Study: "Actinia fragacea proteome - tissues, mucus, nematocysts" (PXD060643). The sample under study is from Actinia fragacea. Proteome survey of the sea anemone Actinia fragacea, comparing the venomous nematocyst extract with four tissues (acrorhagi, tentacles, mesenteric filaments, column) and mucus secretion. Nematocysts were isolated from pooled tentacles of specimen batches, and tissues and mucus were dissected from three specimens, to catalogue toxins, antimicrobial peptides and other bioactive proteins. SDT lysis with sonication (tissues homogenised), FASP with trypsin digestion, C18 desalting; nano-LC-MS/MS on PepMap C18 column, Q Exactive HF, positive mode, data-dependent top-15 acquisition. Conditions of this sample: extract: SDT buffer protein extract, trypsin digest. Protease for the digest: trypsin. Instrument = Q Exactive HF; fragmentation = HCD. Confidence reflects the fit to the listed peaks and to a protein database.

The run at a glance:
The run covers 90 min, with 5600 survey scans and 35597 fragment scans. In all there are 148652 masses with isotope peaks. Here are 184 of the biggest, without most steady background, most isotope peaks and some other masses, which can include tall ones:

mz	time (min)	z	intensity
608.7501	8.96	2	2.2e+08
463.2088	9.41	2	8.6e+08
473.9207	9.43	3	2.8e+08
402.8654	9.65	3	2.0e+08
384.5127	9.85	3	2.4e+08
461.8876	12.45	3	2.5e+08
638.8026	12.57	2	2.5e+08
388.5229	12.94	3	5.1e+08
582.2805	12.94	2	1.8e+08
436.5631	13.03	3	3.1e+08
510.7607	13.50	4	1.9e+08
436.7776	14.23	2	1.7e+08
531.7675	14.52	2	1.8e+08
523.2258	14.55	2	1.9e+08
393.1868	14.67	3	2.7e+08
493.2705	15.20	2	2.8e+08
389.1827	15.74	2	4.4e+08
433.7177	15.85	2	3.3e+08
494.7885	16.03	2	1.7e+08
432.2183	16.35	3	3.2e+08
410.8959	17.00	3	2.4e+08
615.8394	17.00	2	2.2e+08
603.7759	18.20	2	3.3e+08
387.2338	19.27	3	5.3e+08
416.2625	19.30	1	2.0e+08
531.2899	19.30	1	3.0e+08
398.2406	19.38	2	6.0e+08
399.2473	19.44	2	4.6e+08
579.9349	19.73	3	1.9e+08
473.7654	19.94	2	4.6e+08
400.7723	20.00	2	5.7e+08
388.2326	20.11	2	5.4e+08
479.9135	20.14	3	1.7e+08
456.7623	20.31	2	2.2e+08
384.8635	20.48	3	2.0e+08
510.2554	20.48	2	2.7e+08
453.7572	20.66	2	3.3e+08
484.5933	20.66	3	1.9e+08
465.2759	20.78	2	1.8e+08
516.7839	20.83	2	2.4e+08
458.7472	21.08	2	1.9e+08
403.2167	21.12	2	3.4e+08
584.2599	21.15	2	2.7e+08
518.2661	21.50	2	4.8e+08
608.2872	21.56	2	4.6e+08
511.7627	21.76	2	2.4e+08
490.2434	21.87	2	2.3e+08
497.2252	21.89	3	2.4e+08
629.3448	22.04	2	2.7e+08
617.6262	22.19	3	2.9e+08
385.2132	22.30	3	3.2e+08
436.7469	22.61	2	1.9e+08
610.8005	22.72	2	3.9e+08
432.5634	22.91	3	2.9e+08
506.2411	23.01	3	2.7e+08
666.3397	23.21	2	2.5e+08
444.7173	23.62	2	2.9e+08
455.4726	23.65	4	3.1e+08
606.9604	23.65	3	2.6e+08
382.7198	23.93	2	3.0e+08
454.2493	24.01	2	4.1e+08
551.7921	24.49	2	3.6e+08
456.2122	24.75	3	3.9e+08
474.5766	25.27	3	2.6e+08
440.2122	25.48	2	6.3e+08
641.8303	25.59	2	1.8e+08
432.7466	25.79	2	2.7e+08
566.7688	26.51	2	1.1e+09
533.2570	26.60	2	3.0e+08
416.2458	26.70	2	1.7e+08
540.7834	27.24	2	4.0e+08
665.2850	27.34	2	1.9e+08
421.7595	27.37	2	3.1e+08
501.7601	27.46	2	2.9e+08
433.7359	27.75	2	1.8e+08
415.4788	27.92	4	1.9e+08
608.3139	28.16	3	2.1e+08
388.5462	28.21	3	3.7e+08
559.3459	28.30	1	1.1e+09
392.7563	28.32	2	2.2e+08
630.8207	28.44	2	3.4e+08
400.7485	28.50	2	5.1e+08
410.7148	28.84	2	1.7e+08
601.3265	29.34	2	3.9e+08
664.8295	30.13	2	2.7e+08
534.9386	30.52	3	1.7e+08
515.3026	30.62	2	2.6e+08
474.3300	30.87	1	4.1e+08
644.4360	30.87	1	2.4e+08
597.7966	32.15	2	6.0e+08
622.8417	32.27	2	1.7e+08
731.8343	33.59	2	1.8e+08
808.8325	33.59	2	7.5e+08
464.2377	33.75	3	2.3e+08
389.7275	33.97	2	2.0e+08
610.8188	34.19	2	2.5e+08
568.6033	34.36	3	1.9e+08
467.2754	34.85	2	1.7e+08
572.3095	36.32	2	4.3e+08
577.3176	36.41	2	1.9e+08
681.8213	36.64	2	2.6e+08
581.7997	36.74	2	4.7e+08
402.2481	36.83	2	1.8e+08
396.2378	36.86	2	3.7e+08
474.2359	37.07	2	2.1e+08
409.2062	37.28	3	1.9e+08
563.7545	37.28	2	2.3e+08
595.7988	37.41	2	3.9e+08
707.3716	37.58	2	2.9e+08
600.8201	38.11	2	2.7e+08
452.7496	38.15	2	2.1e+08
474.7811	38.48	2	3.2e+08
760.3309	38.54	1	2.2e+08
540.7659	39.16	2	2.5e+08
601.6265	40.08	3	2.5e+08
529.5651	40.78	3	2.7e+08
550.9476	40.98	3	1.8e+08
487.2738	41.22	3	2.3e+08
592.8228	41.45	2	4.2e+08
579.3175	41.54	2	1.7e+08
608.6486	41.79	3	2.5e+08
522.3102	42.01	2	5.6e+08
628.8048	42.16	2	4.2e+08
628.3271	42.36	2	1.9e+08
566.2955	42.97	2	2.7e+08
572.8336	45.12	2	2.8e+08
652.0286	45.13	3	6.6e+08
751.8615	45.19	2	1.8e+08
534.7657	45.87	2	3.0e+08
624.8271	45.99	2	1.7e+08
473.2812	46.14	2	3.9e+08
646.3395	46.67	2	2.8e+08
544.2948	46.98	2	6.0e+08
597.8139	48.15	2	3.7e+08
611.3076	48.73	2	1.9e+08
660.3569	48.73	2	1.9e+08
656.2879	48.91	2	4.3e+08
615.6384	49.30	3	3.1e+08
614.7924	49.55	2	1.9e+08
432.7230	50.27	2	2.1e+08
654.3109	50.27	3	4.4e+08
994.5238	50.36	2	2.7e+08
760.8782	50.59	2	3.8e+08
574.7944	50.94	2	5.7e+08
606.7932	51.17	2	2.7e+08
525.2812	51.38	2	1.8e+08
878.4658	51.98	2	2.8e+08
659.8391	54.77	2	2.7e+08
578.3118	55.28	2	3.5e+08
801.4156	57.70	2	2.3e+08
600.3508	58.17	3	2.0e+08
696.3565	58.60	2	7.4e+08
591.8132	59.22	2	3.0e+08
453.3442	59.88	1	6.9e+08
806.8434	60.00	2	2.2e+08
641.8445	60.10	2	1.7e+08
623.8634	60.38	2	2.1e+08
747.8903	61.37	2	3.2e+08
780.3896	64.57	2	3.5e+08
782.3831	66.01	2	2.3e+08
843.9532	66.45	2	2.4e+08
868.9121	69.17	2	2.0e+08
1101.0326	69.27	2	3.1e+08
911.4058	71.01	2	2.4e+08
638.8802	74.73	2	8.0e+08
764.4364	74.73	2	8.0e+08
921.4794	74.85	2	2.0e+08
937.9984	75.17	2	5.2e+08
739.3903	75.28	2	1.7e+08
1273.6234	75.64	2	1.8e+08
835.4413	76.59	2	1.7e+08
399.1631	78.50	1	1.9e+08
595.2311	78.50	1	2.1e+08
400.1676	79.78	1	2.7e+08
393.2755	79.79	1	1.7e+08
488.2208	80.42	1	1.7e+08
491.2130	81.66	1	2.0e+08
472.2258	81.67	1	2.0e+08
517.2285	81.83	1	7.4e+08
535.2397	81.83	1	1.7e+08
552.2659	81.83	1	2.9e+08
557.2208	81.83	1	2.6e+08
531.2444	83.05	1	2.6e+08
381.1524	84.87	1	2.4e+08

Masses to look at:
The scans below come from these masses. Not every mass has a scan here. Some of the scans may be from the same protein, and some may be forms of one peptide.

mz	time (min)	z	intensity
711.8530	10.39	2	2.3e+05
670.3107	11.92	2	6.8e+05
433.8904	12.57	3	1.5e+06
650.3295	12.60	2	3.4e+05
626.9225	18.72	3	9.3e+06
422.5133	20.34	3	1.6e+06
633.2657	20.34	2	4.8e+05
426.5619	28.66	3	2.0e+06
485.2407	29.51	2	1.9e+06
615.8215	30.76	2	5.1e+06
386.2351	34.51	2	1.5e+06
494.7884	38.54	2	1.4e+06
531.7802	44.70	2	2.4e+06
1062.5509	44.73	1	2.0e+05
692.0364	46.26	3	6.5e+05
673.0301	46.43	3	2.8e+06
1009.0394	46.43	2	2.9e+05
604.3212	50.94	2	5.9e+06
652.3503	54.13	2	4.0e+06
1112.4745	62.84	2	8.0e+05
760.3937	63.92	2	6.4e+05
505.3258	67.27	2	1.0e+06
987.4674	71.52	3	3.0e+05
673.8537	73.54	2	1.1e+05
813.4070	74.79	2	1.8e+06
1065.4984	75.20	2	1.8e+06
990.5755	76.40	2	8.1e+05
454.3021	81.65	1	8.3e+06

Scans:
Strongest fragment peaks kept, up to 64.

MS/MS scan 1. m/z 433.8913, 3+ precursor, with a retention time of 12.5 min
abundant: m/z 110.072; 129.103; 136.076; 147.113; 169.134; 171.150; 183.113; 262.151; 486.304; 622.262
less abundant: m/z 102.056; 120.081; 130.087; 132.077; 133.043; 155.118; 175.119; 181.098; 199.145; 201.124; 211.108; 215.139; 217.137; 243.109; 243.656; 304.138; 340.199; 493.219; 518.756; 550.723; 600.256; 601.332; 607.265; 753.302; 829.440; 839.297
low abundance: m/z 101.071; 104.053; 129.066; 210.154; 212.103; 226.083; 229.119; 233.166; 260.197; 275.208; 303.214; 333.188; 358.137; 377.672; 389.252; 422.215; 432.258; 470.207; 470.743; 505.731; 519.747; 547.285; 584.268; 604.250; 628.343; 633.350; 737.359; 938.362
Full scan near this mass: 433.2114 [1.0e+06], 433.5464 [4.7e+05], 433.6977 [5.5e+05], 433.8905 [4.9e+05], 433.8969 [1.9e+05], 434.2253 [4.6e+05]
Fragment annotation: 129.103 = y1-H2O, 486.304 = y4, 147.113 = y1, 201.124 = a2, 102.056 = a1, 243.656 = y4^2, 130.087 = y1-NH3, 211.108 = b2-H2O, 829.440 = y7, 601.332 = y5, 340.199 = internal PNK, 470.743 = y8-NH3^2, 229.119 = b2, 275.208 = y2, 358.137 = internal NQD, 101.071 = imm. Q, 389.252 = y3
Likeliest peptide: EVNQDLDPNKK [0.99]

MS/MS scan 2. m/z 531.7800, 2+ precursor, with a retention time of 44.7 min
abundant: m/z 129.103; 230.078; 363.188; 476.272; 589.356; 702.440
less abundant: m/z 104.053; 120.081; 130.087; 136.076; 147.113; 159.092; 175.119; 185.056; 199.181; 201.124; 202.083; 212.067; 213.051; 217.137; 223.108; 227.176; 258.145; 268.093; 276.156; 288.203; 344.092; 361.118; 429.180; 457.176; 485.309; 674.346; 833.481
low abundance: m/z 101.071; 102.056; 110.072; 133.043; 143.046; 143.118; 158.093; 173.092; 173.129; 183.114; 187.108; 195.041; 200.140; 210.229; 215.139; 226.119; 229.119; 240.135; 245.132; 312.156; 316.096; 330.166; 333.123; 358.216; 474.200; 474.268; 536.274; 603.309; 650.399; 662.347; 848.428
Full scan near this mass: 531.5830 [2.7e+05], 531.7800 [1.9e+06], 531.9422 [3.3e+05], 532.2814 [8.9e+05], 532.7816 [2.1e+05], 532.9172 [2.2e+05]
Fragment annotation: 230.078 = b2, 363.188 = y3, 589.356 = y5, 129.103 = y1-H2O, 702.440 = y6, 476.272 = y4, 344.092 = b3-NH3, 147.113 = y1, 201.124 = internal IS, 833.481 = y7, 104.053 = imm. M, 361.118 = b3, 202.083 = a2, 130.087 = y1-NH3, 213.051 = b2-NH3, 227.176 = internal LL, 212.067 = b2-H2O, 199.181 = internal LL-CO, 217.137 = internal ML-CO, 258.145 = y2-H2O, 457.176 = b4-NH3, 276.156 = y2, 183.114 = internal IS-H2O, 245.132 = internal ML, 102.056 = imm. E, 358.216 = internal MLL, 173.129 = internal IS-CO, 333.123 = a3, 474.268 = y8^2, 312.156 = internal ISE-H2O, 474.200 = b4, 330.166 = internal ISE
Likeliest peptide: DNMLLISEK [0.99]

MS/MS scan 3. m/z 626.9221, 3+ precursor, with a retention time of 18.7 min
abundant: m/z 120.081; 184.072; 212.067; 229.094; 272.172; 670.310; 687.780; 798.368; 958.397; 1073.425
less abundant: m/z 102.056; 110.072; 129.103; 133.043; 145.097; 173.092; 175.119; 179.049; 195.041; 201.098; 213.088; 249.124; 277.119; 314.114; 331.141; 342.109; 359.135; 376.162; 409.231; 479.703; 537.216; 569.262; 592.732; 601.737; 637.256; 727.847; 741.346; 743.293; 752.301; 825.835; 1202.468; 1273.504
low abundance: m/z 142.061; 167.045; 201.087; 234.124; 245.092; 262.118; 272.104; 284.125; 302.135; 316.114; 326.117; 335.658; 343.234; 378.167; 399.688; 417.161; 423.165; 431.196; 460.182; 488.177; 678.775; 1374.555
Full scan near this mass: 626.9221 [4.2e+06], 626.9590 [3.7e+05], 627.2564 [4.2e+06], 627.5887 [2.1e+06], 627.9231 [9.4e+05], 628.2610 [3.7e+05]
Fragment annotation: none made
Likeliest peptide: not identified

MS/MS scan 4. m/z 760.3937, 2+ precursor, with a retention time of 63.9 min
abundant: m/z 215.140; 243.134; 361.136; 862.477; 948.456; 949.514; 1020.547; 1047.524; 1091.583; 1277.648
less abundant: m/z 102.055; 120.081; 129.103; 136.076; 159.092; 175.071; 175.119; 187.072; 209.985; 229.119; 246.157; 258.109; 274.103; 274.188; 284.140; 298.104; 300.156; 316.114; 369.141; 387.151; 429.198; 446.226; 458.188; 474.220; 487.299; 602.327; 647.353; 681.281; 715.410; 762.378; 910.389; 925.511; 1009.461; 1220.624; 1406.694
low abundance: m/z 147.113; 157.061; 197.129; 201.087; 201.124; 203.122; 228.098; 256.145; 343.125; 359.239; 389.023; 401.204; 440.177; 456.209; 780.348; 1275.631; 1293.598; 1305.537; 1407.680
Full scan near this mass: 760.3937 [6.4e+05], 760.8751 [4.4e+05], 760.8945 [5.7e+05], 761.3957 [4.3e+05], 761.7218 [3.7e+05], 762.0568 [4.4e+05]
Fragment annotation: 949.514 = y8, 1277.648 = y12, 1020.547 = y9, 215.140 = a2, 1091.583 = y10, 243.134 = b2, 862.477 = y7, 715.410 = y6, 487.299 = y4, 300.156 = b3, 258.109 = internal GEA, 602.327 = y5, 175.119 = y1, 120.081 = imm. F, 187.072 = internal EG, 298.104 = internal EGE-H2O, 1406.694 = y13, 316.114 = internal EGE, 1220.624 = y11, 429.198 = b4, 102.055 = imm. E, 229.119 = internal LD, 246.157 = y2, 387.151 = internal EGEA, 201.087 = internal EA, 359.239 = y3, 201.124 = internal LD-CO, 401.204 = a4
Likeliest peptide: IEGEAASFLDQIAR [0.99]

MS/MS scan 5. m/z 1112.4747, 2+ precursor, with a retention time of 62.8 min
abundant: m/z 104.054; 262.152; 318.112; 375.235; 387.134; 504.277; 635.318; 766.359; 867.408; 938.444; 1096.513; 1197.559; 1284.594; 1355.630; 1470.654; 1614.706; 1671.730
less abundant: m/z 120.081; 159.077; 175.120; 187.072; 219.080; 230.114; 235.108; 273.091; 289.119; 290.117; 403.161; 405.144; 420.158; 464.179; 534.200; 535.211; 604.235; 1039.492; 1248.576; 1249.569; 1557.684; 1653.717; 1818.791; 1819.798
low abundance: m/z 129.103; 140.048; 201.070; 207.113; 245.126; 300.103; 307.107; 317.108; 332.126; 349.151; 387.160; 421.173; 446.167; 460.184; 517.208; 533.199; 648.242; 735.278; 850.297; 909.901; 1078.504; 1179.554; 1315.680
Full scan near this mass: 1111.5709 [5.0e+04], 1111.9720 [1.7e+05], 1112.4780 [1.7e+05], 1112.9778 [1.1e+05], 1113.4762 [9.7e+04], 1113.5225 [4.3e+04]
Fragment annotation: 1096.513 = y10, 1284.594 = y12, 1671.730 = y17, 1197.559 = y11, 1355.630 = y13, 262.152 = y2, 104.054 = imm. M, 867.408 = y7, 387.134 = b4-H2O, 635.318 = y5, 766.359 = y6, 1614.706 = y16, 504.277 = y4, 1470.654 = y14, 375.235 = y3, 318.112 = b3, 938.444 = y8, 187.072 = b2, 1557.684 = y15, 405.144 = b4, 175.120 = y1, 1039.492 = y9, 1819.798 = y18 iso1, 219.080 = internal MS, 1818.791 = y18, 534.200 = b5-H2O, 120.081 = imm. F, 235.108 = internal SF, 1653.717 = y17-H2O, 290.117 = a3, 230.114 = internal GTA, 159.077 = a2, 909.901 = y18^2, 349.151 = internal SFGG, 201.070 = internal MS-H2O, 1078.504 = y10-H2O, 735.278 = b8-H2O, 207.113 = internal SF-CO, 300.103 = b3-H2O, 1179.554 = y11-H2O, 648.242 = b7-H2O, 850.297 = b9-H2O, 317.108 = internal GGSD, 245.126 = y2-NH3
Likeliest peptide: DAMSFGGSDASTGTATMMEISR at M+1 [0.99]

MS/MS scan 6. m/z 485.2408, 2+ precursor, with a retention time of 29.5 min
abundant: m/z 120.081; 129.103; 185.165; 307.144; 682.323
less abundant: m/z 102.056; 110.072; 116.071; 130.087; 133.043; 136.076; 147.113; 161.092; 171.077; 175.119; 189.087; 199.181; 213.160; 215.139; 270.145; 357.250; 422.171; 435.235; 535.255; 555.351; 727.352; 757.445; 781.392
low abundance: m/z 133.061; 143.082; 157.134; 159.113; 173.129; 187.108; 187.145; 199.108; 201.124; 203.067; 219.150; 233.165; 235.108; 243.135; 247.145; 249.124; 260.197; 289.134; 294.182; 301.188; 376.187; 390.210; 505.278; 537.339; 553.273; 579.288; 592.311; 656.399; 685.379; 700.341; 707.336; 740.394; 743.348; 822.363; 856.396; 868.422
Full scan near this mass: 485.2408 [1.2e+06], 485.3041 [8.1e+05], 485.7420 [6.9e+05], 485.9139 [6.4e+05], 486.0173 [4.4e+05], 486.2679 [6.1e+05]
Fragment annotation: 120.081 = imm. F, 307.144 = y2, 129.103 = y1-H2O, 682.323 = y5, 161.092 = a2, 147.113 = y1, 189.087 = b2, 535.255 = y4, 422.171 = y3, 781.392 = y6, 270.145 = b3-H2O, 130.087 = y1-NH3, 171.077 = b2-H2O, 133.043 = imm. C(cam), 219.150 = internal VF-CO, 159.113 = internal SV-CO, 247.145 = internal VF, 376.187 = internal FLD, 868.422 = y7, 289.134 = y2-H2O, 187.108 = internal SV
Likeliest peptide: TSVFLDC(cam)K [0.99]

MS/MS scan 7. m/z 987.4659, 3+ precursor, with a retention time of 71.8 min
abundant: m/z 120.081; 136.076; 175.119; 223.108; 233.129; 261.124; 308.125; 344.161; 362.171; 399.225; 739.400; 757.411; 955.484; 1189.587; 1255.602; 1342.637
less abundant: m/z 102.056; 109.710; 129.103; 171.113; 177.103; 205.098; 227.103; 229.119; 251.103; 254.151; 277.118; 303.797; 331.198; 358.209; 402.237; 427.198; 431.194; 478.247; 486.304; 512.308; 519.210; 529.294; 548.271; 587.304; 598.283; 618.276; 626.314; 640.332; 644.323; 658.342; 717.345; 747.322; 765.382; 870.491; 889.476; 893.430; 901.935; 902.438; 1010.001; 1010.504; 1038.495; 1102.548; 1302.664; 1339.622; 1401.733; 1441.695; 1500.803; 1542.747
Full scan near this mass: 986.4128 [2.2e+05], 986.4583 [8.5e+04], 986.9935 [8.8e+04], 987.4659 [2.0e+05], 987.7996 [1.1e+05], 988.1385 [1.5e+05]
Fragment annotation: 223.108 = a2, 955.484 = y8, 136.076 = imm. Y, 308.125 = b3, 1189.587 = y10, 120.081 = imm. F, 1010.504 = y17^2 iso1, 251.103 = b2, 1302.664 = y11, 358.209 = y3, 1102.548 = y9, 598.283 = internal PQEDK, 618.276 = internal PEYEV, 1401.733 = y12, 1010.001 = y17^2, 519.210 = internal EPEY, 102.056 = imm. E, 478.247 = y8^2, 129.103 = y1-H2O, 486.304 = y4, 717.345 = internal PEYEVV, 1500.803 = y13
Likeliest peptide: SYGFEVEEPEYEVVLSFPQEDKPNK at M+1 [0.90]

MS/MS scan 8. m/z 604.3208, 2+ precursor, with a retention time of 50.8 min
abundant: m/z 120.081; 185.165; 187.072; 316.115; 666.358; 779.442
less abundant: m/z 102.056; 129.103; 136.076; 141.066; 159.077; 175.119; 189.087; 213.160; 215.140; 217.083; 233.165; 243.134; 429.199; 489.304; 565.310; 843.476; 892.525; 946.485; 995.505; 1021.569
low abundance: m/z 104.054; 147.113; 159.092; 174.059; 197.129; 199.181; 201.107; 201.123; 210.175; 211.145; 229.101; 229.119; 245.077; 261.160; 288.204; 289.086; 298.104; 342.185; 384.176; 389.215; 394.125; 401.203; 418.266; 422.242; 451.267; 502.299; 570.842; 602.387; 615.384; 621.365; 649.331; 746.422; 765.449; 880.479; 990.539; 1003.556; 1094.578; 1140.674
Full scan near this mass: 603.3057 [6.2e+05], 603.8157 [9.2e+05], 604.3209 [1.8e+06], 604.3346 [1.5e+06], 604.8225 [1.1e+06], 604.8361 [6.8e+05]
Fragment annotation: 666.358 = y5, 187.072 = b2, 779.442 = y6, 316.115 = b3, 159.077 = a2, 892.525 = y7, 175.119 = y1, 1021.569 = y8, 565.310 = y4, 215.140 = internal IT, 102.056 = imm. E, 136.076 = imm. Y, 429.199 = b4, 243.134 = internal EL, 451.267 = y3, 401.203 = a4, 298.104 = b3-H2O, 288.204 = y2, 197.129 = internal IT-H2O, 649.331 = y5-NH3, 1003.556 = y8-H2O
Likeliest peptide: GEELITNYLR [0.99]

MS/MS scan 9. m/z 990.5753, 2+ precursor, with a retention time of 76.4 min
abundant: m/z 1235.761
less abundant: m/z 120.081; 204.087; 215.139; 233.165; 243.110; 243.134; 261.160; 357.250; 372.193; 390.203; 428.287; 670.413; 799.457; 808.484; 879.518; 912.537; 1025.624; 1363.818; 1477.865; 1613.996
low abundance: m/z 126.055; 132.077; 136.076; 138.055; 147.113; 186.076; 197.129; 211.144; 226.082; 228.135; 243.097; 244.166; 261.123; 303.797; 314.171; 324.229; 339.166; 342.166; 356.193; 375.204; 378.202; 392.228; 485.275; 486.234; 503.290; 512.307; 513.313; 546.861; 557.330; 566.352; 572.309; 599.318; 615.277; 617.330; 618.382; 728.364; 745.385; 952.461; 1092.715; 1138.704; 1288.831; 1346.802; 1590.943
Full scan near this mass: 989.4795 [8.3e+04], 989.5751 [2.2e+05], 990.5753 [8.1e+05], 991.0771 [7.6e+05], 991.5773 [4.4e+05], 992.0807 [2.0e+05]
Fragment annotation: 1235.761 = y11, 243.134 = b2, 120.081 = imm. F, 390.203 = b3, 1477.865 = y13, 215.139 = a2, 357.250 = y3, 372.193 = b3-H2O, 1363.818 = y12, 912.537 = y8, 1025.624 = y9, 428.287 = y4, 670.413 = y6, 261.160 = internal IF, 233.165 = internal IF-CO, 243.110 = internal NQ, 799.457 = y7, 1346.802 = y12-NH3, 375.204 = internal FLN, 557.330 = y5, 356.193 = internal LNQ, 513.313 = y9^2, 745.385 = b6, 228.135 = internal LN, 211.144 = internal PI, 1138.704 = y10, 1590.943 = y14, 314.171 = internal LEA, 147.113 = y1, 617.330 = b5, 566.352 = internal PILLE, 728.364 = b6-NH3, 324.229 = internal PIL, 485.275 = b4-H2O, 618.382 = y11^2, 503.290 = b4, 599.318 = b5-H2O
Likeliest peptide: EIFLNQPILLELEAPLK [0.99]

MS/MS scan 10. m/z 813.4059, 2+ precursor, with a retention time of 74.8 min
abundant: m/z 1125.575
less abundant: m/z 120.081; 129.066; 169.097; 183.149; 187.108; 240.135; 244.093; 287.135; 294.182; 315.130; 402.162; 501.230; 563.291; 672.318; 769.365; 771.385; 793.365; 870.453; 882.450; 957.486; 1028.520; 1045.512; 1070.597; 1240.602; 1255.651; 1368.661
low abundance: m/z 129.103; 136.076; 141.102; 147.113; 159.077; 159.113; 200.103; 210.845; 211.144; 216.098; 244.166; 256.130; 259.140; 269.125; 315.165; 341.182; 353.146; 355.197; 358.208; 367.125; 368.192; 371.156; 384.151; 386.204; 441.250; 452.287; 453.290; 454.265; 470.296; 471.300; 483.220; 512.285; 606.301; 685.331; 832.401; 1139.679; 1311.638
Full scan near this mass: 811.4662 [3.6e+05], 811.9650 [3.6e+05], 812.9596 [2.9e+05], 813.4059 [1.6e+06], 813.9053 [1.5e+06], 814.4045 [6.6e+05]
Fragment annotation: 1125.575 = y10, 315.130 = internal AGAD, 169.097 = b2-H2O, 1240.602 = y11, 957.486 = y8, 771.385 = y6, 287.135 = internal SAGA, 672.318 = y5, 240.135 = b3-H2O, 563.291 = y10^2, 187.108 = b2, 244.093 = internal GAD, 1368.661 = y13, 120.081 = imm. F, 1028.520 = y9, 870.453 = y7, 294.182 = y2, 501.230 = b6, 129.066 = internal AG, 200.103 = internal AGA, 216.098 = internal SAG, 129.103 = y1-H2O, 315.165 = b4, 441.250 = y3, 147.113 = y1, 159.113 = a2, 512.285 = y4, 483.220 = b6-H2O, 159.077 = internal SA, 358.208 = a5, 1311.638 = y12, 355.197 = internal PASV, 454.265 = internal PASVV, 371.156 = internal DPAS, 256.130 = internal PAS, 386.204 = b5, 368.192 = b5-H2O
Likeliest peptide: VSAGADPASVVC(cam)AFFK [0.99]

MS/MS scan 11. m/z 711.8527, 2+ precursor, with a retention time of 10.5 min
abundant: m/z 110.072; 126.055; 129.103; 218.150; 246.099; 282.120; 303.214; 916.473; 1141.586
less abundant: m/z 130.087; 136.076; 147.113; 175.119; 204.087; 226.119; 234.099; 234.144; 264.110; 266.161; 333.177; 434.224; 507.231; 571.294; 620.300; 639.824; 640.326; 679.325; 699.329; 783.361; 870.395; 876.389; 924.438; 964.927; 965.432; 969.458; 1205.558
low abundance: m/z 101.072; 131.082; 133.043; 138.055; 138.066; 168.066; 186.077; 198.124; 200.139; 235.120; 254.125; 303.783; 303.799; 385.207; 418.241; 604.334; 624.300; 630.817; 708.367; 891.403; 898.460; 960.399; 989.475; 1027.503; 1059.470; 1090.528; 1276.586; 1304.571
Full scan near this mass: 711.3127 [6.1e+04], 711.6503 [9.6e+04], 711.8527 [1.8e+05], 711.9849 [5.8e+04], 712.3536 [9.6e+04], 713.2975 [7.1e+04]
Fragment annotation: 1141.586 = y11, 916.473 = y9, 282.120 = b3, 110.072 = imm. H, 218.150 = y2, 129.103 = y1-H2O, 264.110 = b3-H2O, 507.231 = b5, 1205.558 = b12, 147.113 = y1, 226.119 = internal PQ, 130.087 = y1-NH3, 434.224 = y4, 640.326 = y12^2 iso1, 571.294 = y11^2, 876.389 = b9, 639.824 = y12^2, 333.177 = y3, 898.460 = y9-H2O, 630.817 = y12-H2O^2, 989.475 = b10, 1276.586 = b13, 604.334 = y6, 1090.528 = b11, 200.139 = y2-H2O, 198.124 = internal PQ-CO, 235.120 = internal HP, 254.125 = a3, 1027.503 = y10-NH3, 101.072 = imm. Q
Likeliest peptide: GSHPQPSQGITDAK [0.99]

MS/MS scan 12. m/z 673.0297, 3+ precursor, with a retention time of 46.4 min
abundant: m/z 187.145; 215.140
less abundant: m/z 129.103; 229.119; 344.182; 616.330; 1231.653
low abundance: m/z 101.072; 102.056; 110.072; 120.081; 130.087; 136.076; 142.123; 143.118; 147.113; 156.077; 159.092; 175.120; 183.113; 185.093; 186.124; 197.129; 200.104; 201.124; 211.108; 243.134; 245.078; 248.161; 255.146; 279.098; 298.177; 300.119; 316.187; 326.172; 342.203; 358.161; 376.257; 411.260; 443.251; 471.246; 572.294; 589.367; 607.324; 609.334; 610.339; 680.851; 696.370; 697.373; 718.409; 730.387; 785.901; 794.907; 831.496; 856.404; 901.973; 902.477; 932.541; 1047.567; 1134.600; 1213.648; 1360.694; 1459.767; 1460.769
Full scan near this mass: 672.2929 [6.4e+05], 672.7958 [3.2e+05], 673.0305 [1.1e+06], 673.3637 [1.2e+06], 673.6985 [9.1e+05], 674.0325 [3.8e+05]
Fragment annotation: 187.145 = a2, 215.140 = b2, 1231.653 = y11, 616.330 = y11^2, 344.182 = internal TLE, 229.119 = internal EV, 129.103 = y1-H2O, 243.134 = internal LE, 316.187 = b3, 201.124 = internal EV-CO, 718.409 = y6, 298.177 = b3-H2O, 443.251 = internal TLEV, 1360.694 = y12, 102.056 = imm. E, 248.161 = y2, 932.541 = y8, 147.113 = y1, 589.367 = y5, 376.257 = y3, 342.203 = internal LEV, 358.161 = internal EVE, 1134.600 = y10, 211.108 = internal EV-H2O, 1047.567 = y9, 831.496 = y7, 902.477 = y16^2 iso1, 794.907 = y14^2, 326.172 = internal VEP, 411.260 = b4-H2O, 680.851 = y12^2, 300.119 = internal PSD, 730.387 = y13^2, 185.093 = internal PS, 197.129 = b2-H2O, 1213.648 = y11-H2O, 785.901 = y14-H2O^2, 130.087 = y1-NH3, 901.973 = y16^2, 607.324 = y11-H2O^2, 1460.769 = y13 iso1, 1459.767 = y13, 471.246 = internal LEVE
Likeliest peptide: TITLEVEPSDTIENVKTK [0.99]

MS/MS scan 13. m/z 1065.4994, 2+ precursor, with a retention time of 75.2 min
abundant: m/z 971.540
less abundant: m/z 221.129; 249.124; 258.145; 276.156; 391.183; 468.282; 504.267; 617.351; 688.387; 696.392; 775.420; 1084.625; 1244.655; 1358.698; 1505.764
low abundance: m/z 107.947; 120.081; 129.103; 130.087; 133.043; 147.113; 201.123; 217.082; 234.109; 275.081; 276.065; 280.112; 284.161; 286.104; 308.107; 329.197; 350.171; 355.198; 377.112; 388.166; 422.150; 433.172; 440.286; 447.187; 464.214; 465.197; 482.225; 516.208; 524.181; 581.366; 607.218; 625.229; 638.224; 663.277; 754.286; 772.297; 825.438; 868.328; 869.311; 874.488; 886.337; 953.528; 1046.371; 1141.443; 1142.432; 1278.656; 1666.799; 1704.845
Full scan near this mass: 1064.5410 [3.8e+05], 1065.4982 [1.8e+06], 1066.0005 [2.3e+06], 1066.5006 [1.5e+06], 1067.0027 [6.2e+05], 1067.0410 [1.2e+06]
Fragment annotation: 971.540 = y9, 504.267 = y4, 221.129 = a2, 775.420 = y7, 249.124 = b2, 391.183 = y3, 1084.625 = y10, 1358.698 = y12, 276.156 = y2, 617.351 = y5, 1244.655 = y11, 468.282 = internal PVSAI, 688.387 = y6, 258.145 = y2-H2O, 1505.764 = y13, 377.112 = internal TDC(cam), 147.113 = y1, 581.366 = internal PVSAIL, 355.198 = internal PVSA, 422.150 = internal C(cam)FN, 133.043 = imm. C(cam), 120.081 = imm. F, 465.197 = b4, 607.218 = b5-H2O, 350.171 = b3, 625.229 = b5, 129.103 = y1-H2O, 276.065 = internal DC(cam), 1046.371 = b8, 308.107 = internal C(cam)F, 447.187 = b4-H2O, 754.286 = b6-H2O, 953.528 = y9-H2O, 280.112 = internal C(cam)F-CO, 874.488 = y8, 886.337 = b7, 284.161 = internal PVS, 524.181 = internal FTDC(cam), 217.082 = internal TD, 130.087 = y1-NH3, 1141.443 = b9-H2O, 772.297 = b6, 275.081 = internal NC(cam), 868.328 = b7-H2O, 388.166 = internal NC(cam)L, 1142.432 = b9-NH3, 869.311 = b7-NH3
Likeliest peptide: TFTDC(cam)FNC(cam)LPVSAILDEK [0.99]

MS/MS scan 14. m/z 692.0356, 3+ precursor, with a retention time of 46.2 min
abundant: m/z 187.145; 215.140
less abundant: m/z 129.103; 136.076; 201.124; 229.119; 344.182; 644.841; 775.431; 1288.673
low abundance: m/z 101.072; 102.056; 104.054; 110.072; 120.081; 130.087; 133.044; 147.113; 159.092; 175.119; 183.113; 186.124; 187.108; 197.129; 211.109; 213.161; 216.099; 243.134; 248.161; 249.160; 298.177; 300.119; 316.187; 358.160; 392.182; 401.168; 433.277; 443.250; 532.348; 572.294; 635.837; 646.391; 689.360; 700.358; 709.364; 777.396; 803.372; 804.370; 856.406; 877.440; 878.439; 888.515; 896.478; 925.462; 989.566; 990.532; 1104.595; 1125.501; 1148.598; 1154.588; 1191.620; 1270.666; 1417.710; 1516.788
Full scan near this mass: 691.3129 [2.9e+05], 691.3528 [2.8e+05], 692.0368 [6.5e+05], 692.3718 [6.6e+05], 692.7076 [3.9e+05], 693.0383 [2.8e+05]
Against scan 12, this peptide measures about 57.02 Da heavier. Recurring here: scan 12's b2, b3, y1 and y2. Moved by the same mass: scan 12's y3 to 433.277, y5 to 646.391, y6 to 775.431, y7 to 888.515, y8 to 989.566.
Fragment annotation: 187.145 = a2, 215.140 = b2, 1288.673 = y11, 644.841 = y11^2, 344.182 = internal TLE, 201.124 = internal EV-CO, 229.119 = internal EV, 775.431 = y6, 129.103 = y1-H2O, 316.187 = b3, 243.134 = internal LE, 433.277 = y3, 700.358 = y12-H2O^2, 646.391 = y5, 298.177 = b3-H2O, 443.250 = internal TLEV, 147.113 = y1, 102.056 = imm. E, 989.566 = y8, 1417.710 = y12, 888.515 = y7, 300.119 = internal PSD, 358.160 = internal EVE, 248.161 = y2, 1191.620 = y10, 1104.595 = y9, 635.837 = y11-H2O^2, 709.364 = y12^2, 211.109 = internal EV-H2O, 1270.666 = y11-H2O, 197.129 = b2-H2O, 130.087 = y1-NH3, 532.348 = y4, 1516.788 = y13, 401.168 = internal PSDT
Likeliest peptide: TITLEVEPSDTIENVK(cam)TK [0.90]

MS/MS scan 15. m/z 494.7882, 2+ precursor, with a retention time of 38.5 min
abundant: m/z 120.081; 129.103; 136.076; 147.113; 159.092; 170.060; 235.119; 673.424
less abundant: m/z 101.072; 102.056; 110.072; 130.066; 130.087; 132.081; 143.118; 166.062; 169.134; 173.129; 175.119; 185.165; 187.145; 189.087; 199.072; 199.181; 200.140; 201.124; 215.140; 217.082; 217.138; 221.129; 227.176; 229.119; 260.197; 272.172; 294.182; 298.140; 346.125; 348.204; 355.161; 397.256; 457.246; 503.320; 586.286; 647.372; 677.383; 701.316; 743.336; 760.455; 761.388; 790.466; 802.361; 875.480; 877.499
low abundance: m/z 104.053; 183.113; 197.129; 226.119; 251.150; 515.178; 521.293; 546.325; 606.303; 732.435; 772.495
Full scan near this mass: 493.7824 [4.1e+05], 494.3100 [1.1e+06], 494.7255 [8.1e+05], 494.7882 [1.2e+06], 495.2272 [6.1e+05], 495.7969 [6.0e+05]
Fragment annotation: 147.113 = y1, 129.103 = y1-H2O, 201.124 = a2, 130.087 = y1-NH3, 875.480 = y8, 229.119 = b2, 101.072 = imm. Q, 647.372 = y6, 200.140 = y2-H2O, 760.455 = y7, 546.325 = y5
Likeliest peptide: IDLTSQLAK [0.90]

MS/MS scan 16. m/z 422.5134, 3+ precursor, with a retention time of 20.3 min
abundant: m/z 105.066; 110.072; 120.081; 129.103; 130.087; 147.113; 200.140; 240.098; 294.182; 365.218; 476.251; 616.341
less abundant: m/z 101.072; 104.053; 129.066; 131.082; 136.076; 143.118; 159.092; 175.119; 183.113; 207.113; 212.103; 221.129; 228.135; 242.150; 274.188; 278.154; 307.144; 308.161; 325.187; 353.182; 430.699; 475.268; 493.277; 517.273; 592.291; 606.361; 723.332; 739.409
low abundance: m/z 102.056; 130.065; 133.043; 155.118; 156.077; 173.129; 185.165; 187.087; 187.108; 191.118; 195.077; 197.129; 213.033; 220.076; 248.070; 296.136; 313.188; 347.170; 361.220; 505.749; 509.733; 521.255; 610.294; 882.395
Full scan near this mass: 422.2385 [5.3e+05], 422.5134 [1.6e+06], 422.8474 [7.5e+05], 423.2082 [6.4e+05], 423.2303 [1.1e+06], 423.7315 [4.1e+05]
Fragment annotation: 147.113 = y1, 129.103 = y1-H2O, 130.087 = y1-NH3, 110.072 = imm. H, 104.053 = imm. M, 592.291 = y5, 723.332 = y6, 430.699 = y7^2, 159.092 = imm. W, 278.154 = y2, 296.136 = internal GTH, 509.733 = y9^2, 248.070 = b2, 521.255 = y4, 220.076 = a2, 133.043 = imm. C(cam)
Likeliest peptide: SC(cam)GTHMAGWMK [0.99]

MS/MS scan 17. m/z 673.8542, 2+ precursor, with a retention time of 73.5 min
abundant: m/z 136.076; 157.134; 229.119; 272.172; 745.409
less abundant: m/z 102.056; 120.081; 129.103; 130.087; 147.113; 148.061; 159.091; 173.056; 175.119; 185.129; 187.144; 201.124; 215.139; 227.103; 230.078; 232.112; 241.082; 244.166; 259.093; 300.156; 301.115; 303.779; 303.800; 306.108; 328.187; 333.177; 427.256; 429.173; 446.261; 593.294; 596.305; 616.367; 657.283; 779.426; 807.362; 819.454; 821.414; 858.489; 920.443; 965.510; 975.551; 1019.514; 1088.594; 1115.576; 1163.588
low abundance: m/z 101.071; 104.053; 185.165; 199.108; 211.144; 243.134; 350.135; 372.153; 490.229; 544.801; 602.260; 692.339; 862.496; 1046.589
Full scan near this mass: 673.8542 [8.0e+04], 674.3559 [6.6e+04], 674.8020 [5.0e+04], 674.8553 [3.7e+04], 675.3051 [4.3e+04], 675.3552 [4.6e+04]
Fragment annotation: 120.081 = imm. F, 244.166 = y2, 129.103 = y1-H2O, 102.056 = imm. E, 230.078 = b2, 301.115 = b3, 147.113 = y1, 975.551 = y9, 429.173 = b5, 173.056 = b1, 130.087 = y1-NH3, 593.294 = y5, 1046.589 = y10, 372.153 = b4
Likeliest peptide: (carb)-EGAAGVILFSDPK [0.90]

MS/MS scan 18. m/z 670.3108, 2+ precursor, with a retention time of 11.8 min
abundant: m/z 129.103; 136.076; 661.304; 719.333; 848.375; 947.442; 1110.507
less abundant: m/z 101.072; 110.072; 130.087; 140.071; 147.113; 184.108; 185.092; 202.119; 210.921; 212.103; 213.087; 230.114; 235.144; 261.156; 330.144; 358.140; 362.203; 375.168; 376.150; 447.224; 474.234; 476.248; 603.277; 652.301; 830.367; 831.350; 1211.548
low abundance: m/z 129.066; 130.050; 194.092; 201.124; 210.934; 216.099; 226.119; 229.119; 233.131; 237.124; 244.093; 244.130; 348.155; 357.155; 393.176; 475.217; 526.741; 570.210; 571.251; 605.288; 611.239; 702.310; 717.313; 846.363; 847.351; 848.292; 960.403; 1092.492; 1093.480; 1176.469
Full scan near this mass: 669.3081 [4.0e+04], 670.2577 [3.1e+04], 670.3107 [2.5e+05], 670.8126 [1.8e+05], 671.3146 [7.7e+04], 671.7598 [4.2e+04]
Fragment annotation: none made
Likeliest peptide: no peptide assigned

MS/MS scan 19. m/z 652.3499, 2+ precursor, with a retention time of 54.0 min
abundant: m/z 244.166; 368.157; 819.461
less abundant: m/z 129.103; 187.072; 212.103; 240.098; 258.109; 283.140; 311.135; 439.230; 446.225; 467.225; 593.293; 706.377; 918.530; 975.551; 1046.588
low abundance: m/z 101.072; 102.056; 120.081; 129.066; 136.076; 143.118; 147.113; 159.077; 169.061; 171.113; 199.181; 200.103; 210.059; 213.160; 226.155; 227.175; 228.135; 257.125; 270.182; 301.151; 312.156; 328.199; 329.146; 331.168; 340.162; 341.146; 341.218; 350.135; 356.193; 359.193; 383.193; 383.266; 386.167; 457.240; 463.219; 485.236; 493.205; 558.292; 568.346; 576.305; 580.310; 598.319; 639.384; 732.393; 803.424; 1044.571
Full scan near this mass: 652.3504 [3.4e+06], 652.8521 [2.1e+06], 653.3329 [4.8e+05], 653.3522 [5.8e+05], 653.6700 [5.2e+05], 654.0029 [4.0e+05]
Relative to scan 17, this peptide measures about 43.01 Da lighter. The peaks in common include that scan's y1, y2, y5, y9 and y10. Moved by the same mass: that scan's b2 to 187.072, b3 to 258.109, b4 to 329.146, b5 to 386.167.
Fragment annotation: 244.166 = y2, 819.461 = y7, 368.157 = b5-H2O, 975.551 = y9, 593.293 = y5, 706.377 = y6, 258.109 = b3, 187.072 = b2, 311.135 = b4-H2O, 1046.588 = y10, 467.225 = b6-H2O, 129.103 = y1-H2O, 240.098 = b3-H2O, 446.225 = y4, 918.530 = y8, 226.155 = y2-H2O, 120.081 = imm. F, 147.113 = y1, 169.061 = b2-H2O, 270.182 = internal GVI, 102.056 = a1, 463.219 = internal LFSD, 580.310 = b7-H2O, 359.193 = y3, 457.240 = a6, 227.175 = internal IL, 386.167 = b5, 228.135 = internal AGV, 350.135 = internal FSD, 200.103 = internal GAA, 383.266 = internal GVIL, 199.181 = internal IL-CO, 341.218 = internal AGVI, 485.236 = b6, 598.319 = b7, 101.072 = internal GA-CO, 129.066 = internal GA, 301.151 = a4, 329.146 = b4, 257.125 = internal GAAG, 159.077 = a2, 213.160 = internal VI
Likeliest peptide: EGAAGVILFSDPK [0.99]

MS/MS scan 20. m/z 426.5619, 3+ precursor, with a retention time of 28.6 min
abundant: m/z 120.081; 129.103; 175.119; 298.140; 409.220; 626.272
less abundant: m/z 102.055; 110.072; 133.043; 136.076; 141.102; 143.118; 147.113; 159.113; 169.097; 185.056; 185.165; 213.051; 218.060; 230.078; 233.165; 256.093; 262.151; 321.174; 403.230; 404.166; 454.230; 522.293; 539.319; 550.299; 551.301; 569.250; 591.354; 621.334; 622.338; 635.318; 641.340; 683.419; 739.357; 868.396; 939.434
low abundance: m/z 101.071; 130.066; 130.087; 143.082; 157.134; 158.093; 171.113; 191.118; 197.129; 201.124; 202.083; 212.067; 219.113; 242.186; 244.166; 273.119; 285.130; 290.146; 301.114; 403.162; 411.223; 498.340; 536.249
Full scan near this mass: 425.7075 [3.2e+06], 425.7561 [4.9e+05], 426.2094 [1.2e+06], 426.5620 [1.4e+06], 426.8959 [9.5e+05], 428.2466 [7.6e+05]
Fragment annotation: 626.272 = y5, 120.081 = imm. F, 175.119 = y1, 409.220 = y3, 298.140 = internal PAE, 569.250 = y4, 262.151 = y2, 739.357 = y6, 522.293 = b5-NH3, 939.434 = y8, 133.043 = imm. C(cam), 868.396 = y7, 539.319 = b5, 102.055 = imm. E, 411.223 = internal PAEI, 158.093 = y1-NH3, 242.186 = b2, 197.129 = b4-NH3^2, 285.130 = y4^2
Likeliest peptide: LKPAEIGC(cam)FSR [0.98]
Likely co-fragmented peptide: NDAFDLR (2+), giving 230.078 = b2, 301.114 = b3, 403.230 = y3, 550.299 = y4, 621.334 = y5

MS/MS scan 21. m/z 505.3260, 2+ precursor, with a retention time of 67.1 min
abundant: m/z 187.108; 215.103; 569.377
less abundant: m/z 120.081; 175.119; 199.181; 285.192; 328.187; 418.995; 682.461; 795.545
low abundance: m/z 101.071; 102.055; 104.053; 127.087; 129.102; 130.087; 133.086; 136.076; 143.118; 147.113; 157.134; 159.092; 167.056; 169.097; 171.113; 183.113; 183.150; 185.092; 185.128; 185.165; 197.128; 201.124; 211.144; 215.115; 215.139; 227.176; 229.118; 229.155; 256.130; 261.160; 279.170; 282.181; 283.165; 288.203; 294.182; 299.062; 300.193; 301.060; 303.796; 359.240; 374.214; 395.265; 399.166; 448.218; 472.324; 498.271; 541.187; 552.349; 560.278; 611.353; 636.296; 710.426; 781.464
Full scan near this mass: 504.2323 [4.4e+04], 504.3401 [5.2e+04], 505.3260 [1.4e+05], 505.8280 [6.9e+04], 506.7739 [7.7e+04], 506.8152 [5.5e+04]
Fragment annotation: 569.377 = y5, 215.103 = b2, 187.108 = a2, 682.461 = y6, 795.545 = y7, 328.187 = b3, 285.192 = y5^2, 175.119 = y1, 199.181 = internal IL-CO, 183.150 = internal LP-CO, 552.349 = y5-NH3, 227.176 = internal IL, 157.134 = internal LA-CO, 282.181 = internal PLA, 211.144 = internal LP, 359.240 = y3, 472.324 = y4, 185.128 = internal LA, 395.265 = internal LPLA, 300.193 = a3, 288.203 = y2
Likeliest peptide: DVILPLALR [0.99]

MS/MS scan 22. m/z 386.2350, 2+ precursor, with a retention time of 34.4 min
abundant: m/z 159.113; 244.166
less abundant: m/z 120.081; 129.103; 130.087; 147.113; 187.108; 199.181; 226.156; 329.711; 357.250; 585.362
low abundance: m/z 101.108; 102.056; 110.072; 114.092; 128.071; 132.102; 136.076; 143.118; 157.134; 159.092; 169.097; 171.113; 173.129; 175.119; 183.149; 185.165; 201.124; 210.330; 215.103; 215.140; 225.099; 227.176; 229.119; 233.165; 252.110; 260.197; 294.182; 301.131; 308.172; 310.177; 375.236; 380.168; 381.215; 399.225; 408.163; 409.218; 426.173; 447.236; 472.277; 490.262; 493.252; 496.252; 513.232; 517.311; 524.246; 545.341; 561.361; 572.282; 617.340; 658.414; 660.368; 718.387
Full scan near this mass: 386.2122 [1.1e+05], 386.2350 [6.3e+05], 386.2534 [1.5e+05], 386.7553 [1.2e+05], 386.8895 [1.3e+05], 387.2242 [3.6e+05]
Fragment annotation: 159.113 = a2, 244.166 = y2, 585.362 = y5, 129.103 = y1-H2O, 187.108 = b2, 147.113 = y1, 226.156 = y2-H2O, 357.250 = y3, 130.087 = y1-NH3, 472.277 = y4, 201.124 = internal LD-CO, 229.119 = internal LD, 169.097 = b2-H2O, 101.108 = imm. K
Likeliest peptide: SVLDIPK [0.98]

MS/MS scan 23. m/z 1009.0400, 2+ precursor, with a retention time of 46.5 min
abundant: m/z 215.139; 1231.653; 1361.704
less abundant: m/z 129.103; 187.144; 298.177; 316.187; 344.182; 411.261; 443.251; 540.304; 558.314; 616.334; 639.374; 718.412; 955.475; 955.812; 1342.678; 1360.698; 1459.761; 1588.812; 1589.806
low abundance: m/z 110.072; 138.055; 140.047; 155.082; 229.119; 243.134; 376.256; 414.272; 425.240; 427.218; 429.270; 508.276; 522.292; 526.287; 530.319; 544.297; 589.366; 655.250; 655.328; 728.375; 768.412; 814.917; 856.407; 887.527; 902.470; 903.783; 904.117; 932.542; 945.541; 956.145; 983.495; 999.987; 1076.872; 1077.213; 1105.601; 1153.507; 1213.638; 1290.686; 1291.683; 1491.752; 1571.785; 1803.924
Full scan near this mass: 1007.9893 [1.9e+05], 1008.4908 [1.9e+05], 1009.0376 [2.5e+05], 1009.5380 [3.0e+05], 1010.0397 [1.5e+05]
Same neutral mass as scan 12, in a different charge state and at about the same time. Recurring here: scan 12's y3, y5, y6, y8, y11, y11^2, y12 and y13.
Fragment annotation: 1231.653 = y11, 215.139 = b2, 1361.704 = y12 iso1, 1360.698 = y12, 187.144 = a2, 316.187 = b3, 1459.761 = y13, 298.177 = b3-H2O, 344.182 = internal TLE, 540.304 = b5-H2O, 558.314 = b5, 411.261 = b4-H2O, 1589.806 = y14 iso1, 1342.678 = y12-H2O, 129.103 = y1-H2O, 639.374 = b6-H2O, 443.251 = internal TLEV, 1588.812 = y14, 718.412 = y6, 616.334 = y11^2, 243.134 = internal LE, 932.542 = y8, 589.366 = y5, 429.270 = b4, 376.256 = y3, 530.319 = a5, 1571.785 = y14-NH3, 1213.638 = y11-H2O, 768.412 = b7-H2O, 229.119 = internal EV
Likeliest peptide: TITLEVEPSDTIENVKTK [0.99]

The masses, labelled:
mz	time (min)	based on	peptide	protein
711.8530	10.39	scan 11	GSHPQPSQGITDAK	Pancreatic secretory granule membrane major glycoprotein GP2-like (A0A6P8IFQ9)
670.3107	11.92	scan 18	not assigned	-
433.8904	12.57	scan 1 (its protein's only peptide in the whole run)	EVNQDLDPNKK	Translocon-associated protein subunit gamma (A0A6P8IW79) (rests on one peptide)
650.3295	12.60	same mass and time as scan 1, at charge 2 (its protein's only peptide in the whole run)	EVNQDLDPNKK	Translocon-associated protein subunit gamma (A0A6P8IW79) (rests on one peptide)
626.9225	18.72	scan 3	not assigned	-
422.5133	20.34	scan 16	SC(cam)GTHMAGWMK	Pancreatic secretory granule membrane major glycoprotein GP2-like (A0A6P8IFQ9)
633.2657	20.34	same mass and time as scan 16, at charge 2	SC(cam)GTHMAGWMK	Pancreatic secretory granule membrane major glycoprotein GP2-like (A0A6P8IFQ9)
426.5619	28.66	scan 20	LKPAEIGC(cam)FSR	Pancreatic secretory granule membrane major glycoprotein GP2-like (A0A6P8IFQ9)
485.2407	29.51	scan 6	TSVFLDC(cam)K	Elongin-B (A0A6P8H322)
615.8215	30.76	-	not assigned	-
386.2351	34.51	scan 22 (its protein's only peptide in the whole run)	SVLDIPK	Uncharacterized protein LOC116297509 isoform X1 (A0A6P8HYZ8) (rests on one peptide)
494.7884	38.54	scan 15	IDLTSQLAK	Dolichyl-diphosphooligosaccharide--protein glycosyltransferase subunit 1 (A0A6P8HEY9)
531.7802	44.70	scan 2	DNMLLISEK	Aminopeptidase NAALADL1-like (A0A6P8I6T1)
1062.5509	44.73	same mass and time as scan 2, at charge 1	DNMLLISEK	Aminopeptidase NAALADL1-like (A0A6P8I6T1)
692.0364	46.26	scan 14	TITLEVEPSDTIENVK(cam)TK	Ubiquitin-ribosomal protein eS31 fusion protein (A0A6P8IJS6)
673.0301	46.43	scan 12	TITLEVEPSDTIENVKTK	Ubiquitin-ribosomal protein eS31 fusion protein (A0A6P8IJS6)
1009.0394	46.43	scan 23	TITLEVEPSDTIENVKTK	Ubiquitin-ribosomal protein eS31 fusion protein (A0A6P8IJS6)
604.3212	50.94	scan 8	GEELITNYLR	Aminopeptidase NAALADL1-like (A0A6P8I6T1)
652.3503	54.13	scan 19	EGAAGVILFSDPK	Aminopeptidase NAALADL1-like (A0A6P8I6T1)
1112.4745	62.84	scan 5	DAMSFGGSDASTGTATMMEISR at M+1	Aminopeptidase NAALADL1-like (A0A6P8I6T1)
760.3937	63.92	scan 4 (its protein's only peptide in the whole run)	IEGEAASFLDQIAR	Proteasome activator complex subunit 3-like (A0A6P8IJ42) (rests on one peptide)
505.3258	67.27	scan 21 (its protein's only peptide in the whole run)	DVILPLALR	Uncharacterized protein LOC116307162 (A0A6P8J5H2) (rests on one peptide)
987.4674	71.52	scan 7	SYGFEVEEPEYEVVLSFPQEDKPNK at M+1	Aminopeptidase NAALADL1-like (A0A6P8I6T1)
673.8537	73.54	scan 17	(carb)-EGAAGVILFSDPK	Aminopeptidase NAALADL1-like (A0A6P8I6T1)
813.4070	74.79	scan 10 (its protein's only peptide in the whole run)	VSAGADPASVVC(cam)AFFK	Zinc finger CCCH domain-containing protein 15 homolog (A0A6P8I3W8) (rests on one peptide)
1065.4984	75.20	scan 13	TFTDC(cam)FNC(cam)LPVSAILDEK	Serine/threonine-protein phosphatase (A0A6P8HCM8)
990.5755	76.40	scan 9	EIFLNQPILLELEAPLK	a variant or close relative of Serine/threonine-protein phosphatase (A0A6P8HCM8)
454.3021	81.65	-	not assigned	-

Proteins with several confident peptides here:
- Scans 2, 5, 7, 8, 17 and 19: 5 peptides of Aminopeptidase NAALADL1-like (LOC116296541, A0A6P8I6T1, Actinia tenebrosa). These scans cover residues 103-112, 117-141, 233-245, 397-418 and 718-726 of its 768 residues.
- Scans 9 and 13: 2 peptides of Serine/threonine-protein phosphatase (LOC116287876, A0A6P8HCM8, Actinia tenebrosa) or of its close relatives.
- Scans 11, 16 and 20: 3 peptides of Pancreatic secretory granule membrane major glycoprotein GP2-like (LOC116300795, A0A6P8IFQ9, Actinia tenebrosa). These scans cover residues 184-208 and 239-249 of its 255 residues.